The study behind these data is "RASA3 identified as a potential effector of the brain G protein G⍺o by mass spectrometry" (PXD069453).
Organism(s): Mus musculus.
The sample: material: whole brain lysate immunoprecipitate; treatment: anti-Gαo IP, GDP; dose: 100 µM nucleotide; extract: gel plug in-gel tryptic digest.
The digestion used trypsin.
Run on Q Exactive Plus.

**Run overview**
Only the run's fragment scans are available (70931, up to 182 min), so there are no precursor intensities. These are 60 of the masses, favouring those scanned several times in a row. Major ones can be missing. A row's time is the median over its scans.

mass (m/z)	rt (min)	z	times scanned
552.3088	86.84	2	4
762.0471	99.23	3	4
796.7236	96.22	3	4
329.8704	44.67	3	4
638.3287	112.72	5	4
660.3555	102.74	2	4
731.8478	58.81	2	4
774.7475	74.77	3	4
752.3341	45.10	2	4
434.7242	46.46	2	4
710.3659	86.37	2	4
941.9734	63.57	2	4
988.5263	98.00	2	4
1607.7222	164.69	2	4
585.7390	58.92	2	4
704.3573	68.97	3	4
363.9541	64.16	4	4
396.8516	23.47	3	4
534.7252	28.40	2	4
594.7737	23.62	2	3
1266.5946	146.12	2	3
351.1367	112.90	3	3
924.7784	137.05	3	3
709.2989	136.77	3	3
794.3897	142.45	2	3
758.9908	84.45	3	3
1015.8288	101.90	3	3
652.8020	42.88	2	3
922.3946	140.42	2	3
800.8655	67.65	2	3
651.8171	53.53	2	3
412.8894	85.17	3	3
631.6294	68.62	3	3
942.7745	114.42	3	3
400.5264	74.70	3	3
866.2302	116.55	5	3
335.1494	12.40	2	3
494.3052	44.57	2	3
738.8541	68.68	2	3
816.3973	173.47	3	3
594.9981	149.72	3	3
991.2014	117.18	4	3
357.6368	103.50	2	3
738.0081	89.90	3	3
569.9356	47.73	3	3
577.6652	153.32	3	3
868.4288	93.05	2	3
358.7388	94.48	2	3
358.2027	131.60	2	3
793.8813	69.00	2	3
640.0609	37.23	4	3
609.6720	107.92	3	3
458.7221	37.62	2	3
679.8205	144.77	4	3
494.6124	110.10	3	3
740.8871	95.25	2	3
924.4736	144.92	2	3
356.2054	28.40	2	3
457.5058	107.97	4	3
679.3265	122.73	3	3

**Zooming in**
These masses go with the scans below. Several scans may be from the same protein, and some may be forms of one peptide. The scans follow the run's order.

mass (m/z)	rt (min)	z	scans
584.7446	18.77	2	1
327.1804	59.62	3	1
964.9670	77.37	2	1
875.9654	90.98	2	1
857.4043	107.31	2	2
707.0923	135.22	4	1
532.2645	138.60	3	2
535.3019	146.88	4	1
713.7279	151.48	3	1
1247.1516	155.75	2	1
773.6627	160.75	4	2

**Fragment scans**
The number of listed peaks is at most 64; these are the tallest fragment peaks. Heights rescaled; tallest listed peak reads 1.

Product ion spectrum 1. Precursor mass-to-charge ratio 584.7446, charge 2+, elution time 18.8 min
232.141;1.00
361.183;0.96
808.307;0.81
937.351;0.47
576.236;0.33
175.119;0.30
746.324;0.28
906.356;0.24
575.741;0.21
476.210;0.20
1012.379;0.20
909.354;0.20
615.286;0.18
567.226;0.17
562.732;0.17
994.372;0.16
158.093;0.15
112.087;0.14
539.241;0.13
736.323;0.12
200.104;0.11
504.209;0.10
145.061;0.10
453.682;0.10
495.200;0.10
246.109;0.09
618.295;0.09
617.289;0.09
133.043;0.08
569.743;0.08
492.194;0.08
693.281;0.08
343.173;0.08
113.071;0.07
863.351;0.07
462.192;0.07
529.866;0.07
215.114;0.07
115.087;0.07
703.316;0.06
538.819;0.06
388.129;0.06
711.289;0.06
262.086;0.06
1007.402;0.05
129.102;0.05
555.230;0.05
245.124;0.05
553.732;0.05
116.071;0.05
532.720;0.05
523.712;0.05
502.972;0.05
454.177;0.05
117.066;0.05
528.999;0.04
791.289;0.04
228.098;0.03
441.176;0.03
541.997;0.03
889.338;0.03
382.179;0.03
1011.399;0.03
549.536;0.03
Top hit: SGTC(cam)MRDEGR
Confidence: 99%
Matched peaks:
* 232.141 = y2
* 361.183 = y3
* 808.307 = b7
* 937.351 = b8
* 576.236 = precursor-NH3++
* 175.119 = y1
* 746.324 = y6-NH3
* 906.356 = y7-NH3
* 575.741 = precursor-H2O++
* 476.210 = y4
* 909.354 = a8
* 615.286 = y5-NH3
* 994.372 = b9
* 158.093 = y1-NH3
* 112.087 = imm R-NH3
* 504.209 = y8-NH3++
* 145.061 = b2
* 453.682 = y7-NH3++
* 246.109 = b3
* 133.043 = imm C(cam)
* 693.281 = b6
* 343.173 = y3-H2O
* 462.192 = y7++
* 215.114 = y2-NH3
* 388.129 = b4-H2O
* 262.086 = internal TC(cam)
* 1007.402 = y8-NH3
* 532.720 = y9-NH3++
* 117.066 = a2
* 791.289 = b7-NH3
* 228.098 = b3-H2O
* 382.179 = y6++

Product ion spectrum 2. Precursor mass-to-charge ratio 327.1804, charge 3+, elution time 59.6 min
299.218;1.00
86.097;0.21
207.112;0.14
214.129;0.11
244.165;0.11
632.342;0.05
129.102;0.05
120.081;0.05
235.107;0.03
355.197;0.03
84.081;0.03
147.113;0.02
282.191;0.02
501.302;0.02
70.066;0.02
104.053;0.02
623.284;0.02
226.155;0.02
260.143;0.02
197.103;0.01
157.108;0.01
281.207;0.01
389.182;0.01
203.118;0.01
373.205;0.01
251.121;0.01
Top hit: LSFMKEPK
Confidence: 99%
Matched peaks:
* 86.097 = imm L/I
* 244.165 = y2
* 632.342 = y5
* 129.102 = y1-H2O
* 120.081 = imm F
* 355.197 = y3-H2O
* 84.081 = imm K-NH3
* 147.113 = y1
* 501.302 = y4
* 70.066 = imm P
* 104.053 = imm M
* 226.155 = y2-H2O
* 389.182 = internal MKE
* 373.205 = y3

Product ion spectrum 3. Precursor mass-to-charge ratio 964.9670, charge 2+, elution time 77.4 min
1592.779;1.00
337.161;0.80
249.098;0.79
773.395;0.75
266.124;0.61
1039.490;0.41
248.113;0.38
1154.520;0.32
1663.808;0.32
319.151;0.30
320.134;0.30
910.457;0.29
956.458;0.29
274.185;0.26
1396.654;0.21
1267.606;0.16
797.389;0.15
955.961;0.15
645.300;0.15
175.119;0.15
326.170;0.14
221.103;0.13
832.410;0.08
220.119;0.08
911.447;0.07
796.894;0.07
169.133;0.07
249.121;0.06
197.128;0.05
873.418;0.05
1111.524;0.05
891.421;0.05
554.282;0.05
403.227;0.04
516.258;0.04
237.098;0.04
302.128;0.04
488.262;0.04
Top hit: QHAPVEIDEHPC(cam)IEVR
Confidence: 99%
Matched peaks:
* 1592.779 = y13
* 337.161 = b3
* 249.098 = b2-NH3
* 773.395 = y6
* 266.124 = b2
* 1039.490 = y8
* 248.113 = b2-H2O
* 1154.520 = y9
* 1663.808 = y14
* 319.151 = b3-H2O
* 320.134 = b3-NH3
* 910.457 = y7
* 956.458 = precursor-NH3++
* 274.185 = y2
* 1396.654 = y11
* 1267.606 = y10
* 955.961 = precursor-H2O++
* 645.300 = b6-NH3
* 175.119 = y1
* 326.170 = internal PVE
* 832.410 = y14++
* 796.894 = y13++
* 169.133 = internal PV-CO
* 197.128 = internal PV
* 873.418 = b8-NH3
* 554.282 = internal PVEID
* 403.227 = y3
* 516.258 = b5-NH3

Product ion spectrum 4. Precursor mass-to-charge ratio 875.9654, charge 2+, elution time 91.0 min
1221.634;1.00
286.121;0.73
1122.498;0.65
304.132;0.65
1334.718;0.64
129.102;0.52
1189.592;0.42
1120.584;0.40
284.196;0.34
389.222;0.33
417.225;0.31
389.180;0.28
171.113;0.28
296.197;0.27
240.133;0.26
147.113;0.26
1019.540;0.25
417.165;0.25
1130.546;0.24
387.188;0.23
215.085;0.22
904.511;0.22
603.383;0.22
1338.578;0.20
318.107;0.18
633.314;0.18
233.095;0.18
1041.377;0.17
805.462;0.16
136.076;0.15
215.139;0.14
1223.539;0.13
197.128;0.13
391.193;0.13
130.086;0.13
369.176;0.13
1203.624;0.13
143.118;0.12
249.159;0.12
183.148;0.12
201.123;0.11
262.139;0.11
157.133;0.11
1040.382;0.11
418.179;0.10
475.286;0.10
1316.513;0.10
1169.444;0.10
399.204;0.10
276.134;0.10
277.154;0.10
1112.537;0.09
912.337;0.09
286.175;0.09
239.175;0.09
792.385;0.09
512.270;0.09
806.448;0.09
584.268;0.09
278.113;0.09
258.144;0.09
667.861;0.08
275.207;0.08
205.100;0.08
Top hit: MTAILTTDVSDKAGSLK
Confidence: 99%
Matched peaks:
* 1221.634 = y12
* 286.121 = b3-H2O
* 304.132 = b3
* 1334.718 = y13
* 129.102 = y1-H2O
* 1120.584 = y11
* 240.133 = internal GSL-H2O
* 147.113 = y1
* 1019.540 = y10
* 1130.546 = b11-H2O
* 215.085 = b2-H2O
* 904.511 = y9
* 603.383 = y6
* 233.095 = b2
* 215.139 = internal LT
* 197.128 = internal LT-H2O
* 130.086 = y1-NH3
* 1203.624 = y12-H2O
* 201.123 = internal SL
* 475.286 = y5
* 399.204 = b4-H2O
* 276.134 = a3
* 286.175 = internal TAI
* 258.144 = internal GSL
* 667.861 = y13++
* 205.100 = a2

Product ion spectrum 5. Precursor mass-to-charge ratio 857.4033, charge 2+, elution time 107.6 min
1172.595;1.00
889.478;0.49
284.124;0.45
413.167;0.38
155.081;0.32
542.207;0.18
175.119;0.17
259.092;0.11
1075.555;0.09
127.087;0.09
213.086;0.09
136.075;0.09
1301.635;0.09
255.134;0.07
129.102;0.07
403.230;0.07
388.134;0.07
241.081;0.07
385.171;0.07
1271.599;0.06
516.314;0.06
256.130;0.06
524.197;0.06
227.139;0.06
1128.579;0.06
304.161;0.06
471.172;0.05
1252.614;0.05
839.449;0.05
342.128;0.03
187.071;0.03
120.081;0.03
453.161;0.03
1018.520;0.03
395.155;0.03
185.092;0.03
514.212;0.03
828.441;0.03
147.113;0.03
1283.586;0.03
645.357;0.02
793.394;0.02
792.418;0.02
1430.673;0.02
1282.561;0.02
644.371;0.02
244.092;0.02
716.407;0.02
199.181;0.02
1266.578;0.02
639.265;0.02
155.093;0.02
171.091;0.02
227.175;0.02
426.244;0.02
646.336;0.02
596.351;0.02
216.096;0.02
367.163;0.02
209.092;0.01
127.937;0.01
Top hit: (+26)-AGEEEPGEPFEIVER
Confidence: 85%
Matched peaks:
* 1172.595 = y10
* 889.478 = y7
* 284.124 = b3
* 413.167 = b4
* 155.081 = b2
* 542.207 = b5
* 175.119 = y1
* 259.092 = internal EE
* 127.087 = a2
* 1301.635 = y11
* 403.230 = y3
* 388.134 = internal EEE
* 241.081 = internal EE-H2O
* 385.171 = a4
* 516.314 = y4
* 256.130 = a3
* 524.197 = b5-H2O
* 304.161 = y2
* 187.071 = internal GE
* 120.081 = imm F
* 1018.520 = y8
* 395.155 = b4-H2O
* 514.212 = a5
* 645.357 = y5
* 792.418 = y6
* 1430.673 = y12
* 639.265 = b6

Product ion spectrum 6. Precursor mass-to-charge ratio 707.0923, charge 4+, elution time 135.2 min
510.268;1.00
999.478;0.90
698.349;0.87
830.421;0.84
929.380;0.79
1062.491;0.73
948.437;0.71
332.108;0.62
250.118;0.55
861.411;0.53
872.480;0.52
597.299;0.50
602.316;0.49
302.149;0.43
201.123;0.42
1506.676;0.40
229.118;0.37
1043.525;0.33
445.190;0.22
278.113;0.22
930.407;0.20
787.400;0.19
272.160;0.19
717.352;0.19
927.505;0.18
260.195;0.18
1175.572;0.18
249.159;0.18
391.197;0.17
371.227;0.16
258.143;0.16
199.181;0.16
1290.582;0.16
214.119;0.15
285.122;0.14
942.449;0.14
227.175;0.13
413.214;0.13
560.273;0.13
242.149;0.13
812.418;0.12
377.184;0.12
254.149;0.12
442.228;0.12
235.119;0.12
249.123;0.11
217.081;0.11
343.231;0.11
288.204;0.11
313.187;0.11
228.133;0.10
Top hit: VEKDSTGLVNYLTDDLNSYTSPHEK
Confidence: 99%
Matched peaks:
* 510.268 = y4
* 698.349 = y6
* 830.421 = b8
* 1062.491 = y9
* 948.437 = y8
* 332.108 = internal TDD
* 250.118 = internal NY-CO
* 861.411 = y7
* 597.299 = y5
* 201.123 = a2
* 1506.676 = y13
* 229.118 = b2
* 1043.525 = b10
* 445.190 = internal LTDD
* 278.113 = internal NY
* 272.160 = internal TGL
* 717.352 = b7
* 1175.572 = y10
* 391.197 = internal NYL
* 371.227 = internal TGLV
* 258.143 = y2-H2O
* 1290.582 = y11
* 214.119 = internal VN
* 942.449 = precursor+++
* 413.214 = y3
* 812.418 = b8-H2O
* 377.184 = internal VNY
* 254.149 = internal TGL-H2O
* 235.119 = internal PH
* 217.081 = internal TD
* 228.133 = internal LN

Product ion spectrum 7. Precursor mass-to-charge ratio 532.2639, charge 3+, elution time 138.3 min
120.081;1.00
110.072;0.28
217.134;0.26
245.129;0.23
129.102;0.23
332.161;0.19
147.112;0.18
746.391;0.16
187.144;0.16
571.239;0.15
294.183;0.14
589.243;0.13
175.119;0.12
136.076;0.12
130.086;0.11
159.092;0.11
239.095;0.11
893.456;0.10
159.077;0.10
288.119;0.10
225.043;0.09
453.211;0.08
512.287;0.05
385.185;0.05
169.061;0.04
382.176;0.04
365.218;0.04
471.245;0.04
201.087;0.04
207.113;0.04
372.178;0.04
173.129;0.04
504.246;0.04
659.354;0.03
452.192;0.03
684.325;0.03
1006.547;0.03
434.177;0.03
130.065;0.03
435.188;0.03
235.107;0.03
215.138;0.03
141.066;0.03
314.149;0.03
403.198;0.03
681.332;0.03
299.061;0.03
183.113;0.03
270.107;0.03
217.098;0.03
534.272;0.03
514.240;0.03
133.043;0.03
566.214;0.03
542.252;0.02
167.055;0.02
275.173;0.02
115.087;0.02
Top hit: (ac)-SGQHHIFSFFAFK
Confidence: 90%
Matched peaks:
* 120.081 = imm F
* 110.072 = imm H
* 129.102 = y1-H2O
* 147.112 = y1
* 746.391 = y6
* 571.239 = b5-H2O
* 294.183 = y2
* 589.243 = b5
* 130.086 = y1-NH3
* 893.456 = y7
* 159.077 = a2
* 453.211 = internal SFFA
* 512.287 = y4
* 169.061 = b2-H2O
* 382.176 = internal FSF
* 365.218 = y3
* 207.113 = internal FS-CO
* 659.354 = y5
* 452.192 = b4
* 684.325 = b6-H2O
* 1006.547 = y8
* 434.177 = b4-H2O
* 235.107 = internal FS
* 183.113 = y3++
* 217.098 = internal FS-H2O
* 542.252 = b9++

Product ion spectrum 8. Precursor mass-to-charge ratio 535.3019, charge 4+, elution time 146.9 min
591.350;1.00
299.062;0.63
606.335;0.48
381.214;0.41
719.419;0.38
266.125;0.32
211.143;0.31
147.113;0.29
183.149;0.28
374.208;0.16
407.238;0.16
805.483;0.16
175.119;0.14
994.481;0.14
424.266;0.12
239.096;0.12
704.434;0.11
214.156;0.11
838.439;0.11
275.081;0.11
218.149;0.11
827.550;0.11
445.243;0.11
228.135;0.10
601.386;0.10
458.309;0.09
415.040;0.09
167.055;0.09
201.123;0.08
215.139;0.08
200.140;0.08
Top hit: GLVHQAIC(cam)NLNITLPIYAK
Confidence: 99%
Matched peaks:
* 591.350 = y5
* 606.335 = b6
* 381.214 = y3
* 719.419 = b7
* 266.125 = internal HQ
* 211.143 = internal LP
* 147.113 = y1
* 183.149 = internal LP-CO
* 374.208 = internal PIY
* 407.238 = b4
* 805.483 = y7
* 704.434 = y6
* 275.081 = internal C(cam)N
* 218.149 = y2
* 445.243 = internal PIYA
* 228.135 = internal NL
* 201.123 = y2-NH3
* 215.139 = internal IT
* 200.140 = y2-H2O

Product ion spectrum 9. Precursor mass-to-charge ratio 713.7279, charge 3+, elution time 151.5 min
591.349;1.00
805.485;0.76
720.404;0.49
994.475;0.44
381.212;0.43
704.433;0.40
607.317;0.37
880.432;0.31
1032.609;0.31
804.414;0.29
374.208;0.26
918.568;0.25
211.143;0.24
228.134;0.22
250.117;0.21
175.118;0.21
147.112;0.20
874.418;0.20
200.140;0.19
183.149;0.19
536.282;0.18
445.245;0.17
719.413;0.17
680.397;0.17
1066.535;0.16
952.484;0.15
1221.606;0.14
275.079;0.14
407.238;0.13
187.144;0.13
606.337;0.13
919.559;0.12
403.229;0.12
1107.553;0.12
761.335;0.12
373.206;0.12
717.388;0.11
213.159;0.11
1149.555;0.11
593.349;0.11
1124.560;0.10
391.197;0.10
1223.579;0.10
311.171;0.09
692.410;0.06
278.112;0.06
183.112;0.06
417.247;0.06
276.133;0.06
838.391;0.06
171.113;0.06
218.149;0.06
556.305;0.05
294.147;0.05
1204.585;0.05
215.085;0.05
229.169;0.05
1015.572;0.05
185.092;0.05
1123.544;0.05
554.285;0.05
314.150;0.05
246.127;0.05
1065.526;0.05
Against scan 8, this peptide measures about 0.98 Da heavier. Shared peaks include scan 8's b4, y1, y2, y3, y5, y6 and y7. Moved by the same mass: scan 8's b6 to 607.317, b7 to 720.404.
Top hit: GLVHQ(deam)AIC(cam)NLNITLPIYAK
Confidence: 98%
Matched peaks:
* 591.349 = y5
* 805.485 = y7
* 720.404 = b7
* 994.475 = b9
* 381.212 = y3
* 704.433 = y6
* 607.317 = b6
* 880.432 = b8
* 1032.609 = y9
* 374.208 = internal PIY
* 918.568 = y8
* 211.143 = internal LP
* 228.134 = internal NL
* 147.112 = y1
* 200.140 = y2-H2O
* 183.149 = internal LP-CO
* 536.282 = b5
* 445.245 = internal PIYA
* 1221.606 = b11
* 275.079 = internal C(cam)N
* 407.238 = b4
* 1107.553 = b10
* 213.159 = internal LV
* 692.410 = a7
* 171.113 = b2
* 218.149 = y2
* 1204.585 = b11-NH3
* 1015.572 = y9-NH3
* 554.285 = b10++

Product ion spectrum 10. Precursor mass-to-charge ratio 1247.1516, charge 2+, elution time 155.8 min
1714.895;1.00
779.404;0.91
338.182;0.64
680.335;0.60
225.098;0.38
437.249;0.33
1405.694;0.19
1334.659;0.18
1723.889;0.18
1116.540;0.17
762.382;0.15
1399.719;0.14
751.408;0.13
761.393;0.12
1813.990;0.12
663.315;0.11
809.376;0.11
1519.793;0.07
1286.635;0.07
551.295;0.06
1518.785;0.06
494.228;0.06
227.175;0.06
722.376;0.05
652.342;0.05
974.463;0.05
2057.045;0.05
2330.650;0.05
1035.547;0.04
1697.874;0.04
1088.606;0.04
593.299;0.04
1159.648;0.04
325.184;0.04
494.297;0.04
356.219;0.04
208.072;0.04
Top hit: SHLVNEVPVLASPDLLSEVSEMK
Confidence: 99%
Matched peaks:
* 1714.895 = y16
* 779.404 = b7
* 338.182 = b3
* 680.335 = b6
* 225.098 = b2
* 437.249 = b4
* 1405.694 = y13
* 1334.659 = y12
* 762.382 = b7-NH3
* 751.408 = a7
* 761.393 = b7-H2O
* 1813.990 = y17
* 663.315 = b6-NH3
* 809.376 = y7
* 1519.793 = y14 13C
* 551.295 = b5
* 1518.785 = y14
* 494.228 = y4
* 227.175 = internal LL
* 652.342 = a6
* 2057.045 = y19
* 1035.547 = y9
* 1697.874 = y16-NH3
* 1088.606 = b10
* 593.299 = y5
* 1159.648 = b11

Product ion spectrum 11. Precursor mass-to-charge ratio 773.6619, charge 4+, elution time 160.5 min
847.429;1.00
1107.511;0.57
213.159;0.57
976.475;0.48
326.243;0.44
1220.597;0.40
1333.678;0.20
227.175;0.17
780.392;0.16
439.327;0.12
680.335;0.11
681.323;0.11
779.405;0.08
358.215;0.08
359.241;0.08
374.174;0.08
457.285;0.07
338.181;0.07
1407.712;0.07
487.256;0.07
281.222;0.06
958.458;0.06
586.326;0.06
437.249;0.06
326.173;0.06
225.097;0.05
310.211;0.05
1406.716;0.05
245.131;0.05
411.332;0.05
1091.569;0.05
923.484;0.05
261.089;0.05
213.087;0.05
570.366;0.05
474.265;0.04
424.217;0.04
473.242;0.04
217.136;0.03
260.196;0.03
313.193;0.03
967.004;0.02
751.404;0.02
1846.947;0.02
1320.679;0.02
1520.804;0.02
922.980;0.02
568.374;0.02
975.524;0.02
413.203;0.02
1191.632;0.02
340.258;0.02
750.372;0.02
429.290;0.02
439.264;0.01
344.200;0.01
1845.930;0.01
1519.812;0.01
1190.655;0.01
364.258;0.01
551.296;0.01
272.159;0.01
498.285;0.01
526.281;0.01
Top hit: SHLVNEVPVLASPDLLSEVSEMKQ(deam)DLIK
Confidence: 45%
Lower-ranked matches: SHLVNEVPVLASPDLLSEVSEMKQDLIK at M+1 (prob. 10%)
The extra dalton could be deamidation or an isotope peak.
Matched peaks under the best match:
* 680.335 = b6
* 779.405 = b7
* 338.181 = b3
* 1407.712 = y12
* 437.249 = b4
* 225.097 = b2
* 923.484 = y16++
* 260.196 = y2
* 967.004 = y17++
* 1846.947 = y16 13C
* 1320.679 = y11
* 1520.804 = y13
* 975.524 = b9
* 1191.632 = y10
* 1845.930 = y16
* 551.296 = b5

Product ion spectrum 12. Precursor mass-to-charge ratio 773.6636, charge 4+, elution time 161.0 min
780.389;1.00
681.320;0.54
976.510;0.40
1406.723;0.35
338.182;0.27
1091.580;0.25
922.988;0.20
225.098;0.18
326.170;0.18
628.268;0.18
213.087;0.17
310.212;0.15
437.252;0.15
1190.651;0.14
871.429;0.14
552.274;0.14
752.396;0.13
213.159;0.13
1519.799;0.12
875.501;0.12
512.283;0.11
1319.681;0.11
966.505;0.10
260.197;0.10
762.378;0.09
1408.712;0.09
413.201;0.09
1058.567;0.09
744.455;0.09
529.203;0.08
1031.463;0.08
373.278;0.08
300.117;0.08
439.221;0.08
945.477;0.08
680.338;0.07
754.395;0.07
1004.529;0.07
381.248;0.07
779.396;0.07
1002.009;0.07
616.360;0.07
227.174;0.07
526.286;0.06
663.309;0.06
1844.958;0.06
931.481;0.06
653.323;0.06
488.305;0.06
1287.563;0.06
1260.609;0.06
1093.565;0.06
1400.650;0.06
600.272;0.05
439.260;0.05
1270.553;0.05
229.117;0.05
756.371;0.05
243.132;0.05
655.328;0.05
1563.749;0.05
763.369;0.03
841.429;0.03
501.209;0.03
Relative to scan 10, this peptide measures about 598.34 Da heavier. The peaks in common include scan 10's b2, b3 and b4.
Top hit: SHLVN(deam)EVPVLASPDLLSEVSEMKQDLIK
Confidence: 99%
Matched peaks:
* 780.389 = b7
* 681.320 = b6
* 976.510 = b9
* 1406.723 = y12
* 338.182 = b3
* 1091.580 = y9
* 922.988 = y16++
* 225.098 = b2
* 326.170 = internal EVP
* 213.087 = internal PD
* 310.212 = internal PVL
* 437.252 = b4
* 1190.651 = y10
* 552.274 = b5
* 752.396 = a7
* 213.159 = internal LV
* 1519.799 = y13
* 875.501 = y7
* 1319.681 = y11
* 966.505 = y17++
* 260.197 = y2
* 762.378 = b7-H2O
* 413.201 = internal SPDL
* 1058.567 = y19++
* 744.455 = y6
* 373.278 = y3
* 300.117 = internal SPD
* 439.221 = b8++
* 1004.529 = y8
* 381.248 = internal PVLA
* 1002.009 = y18++
* 616.360 = y5
* 227.174 = internal LL
* 526.286 = internal PDLLS
* 663.309 = b6-H2O
* 1844.958 = y16
* 653.323 = a6
* 488.305 = y4
* 229.117 = internal EV
* 655.328 = internal PDLLSE
* 763.369 = b7-NH3

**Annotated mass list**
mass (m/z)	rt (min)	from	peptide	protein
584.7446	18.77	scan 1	SGTC(cam)MRDEGR	Ank2
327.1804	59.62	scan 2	LSFMKEPK	Ank2
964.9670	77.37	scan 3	QHAPVEIDEHPC(cam)IEVR	Ank2
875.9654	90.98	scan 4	MTAILTTDVSDKAGSLK	Ank2
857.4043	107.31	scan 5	(+26)-AGEEEPGEPFEIVER	Ank2
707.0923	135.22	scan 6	VEKDSTGLVNYLTDDLNSYTSPHEK	Ank2
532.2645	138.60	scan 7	(ac)-SGQHHIFSFFAFK	Ank2
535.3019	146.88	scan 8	GLVHQAIC(cam)NLNITLPIYAK	Ank2
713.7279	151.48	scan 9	GLVHQ(deam)AIC(cam)NLNITLPIYAK	Ank2
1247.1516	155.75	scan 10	SHLVNEVPVLASPDLLSEVSEMK	Ank2
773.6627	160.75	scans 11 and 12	SHLVN(deam)EVPVLASPDLLSEVSEMKQDLIK	Ank2

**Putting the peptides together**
- Scans 1, 2, 3, 4, 5, 6, 7, 8, 9, 10 and 12: 10 peptides of Ankyrin-2 (Ank2, Q8C8R3). These scans cover residues 1362-1374, 1395-1402, 1406-1424, 1456-1500, 1507-1521, 1535-1544, 1571-1586 and 1595-1619 of its 3898 residues. Scan 11 may belong here too.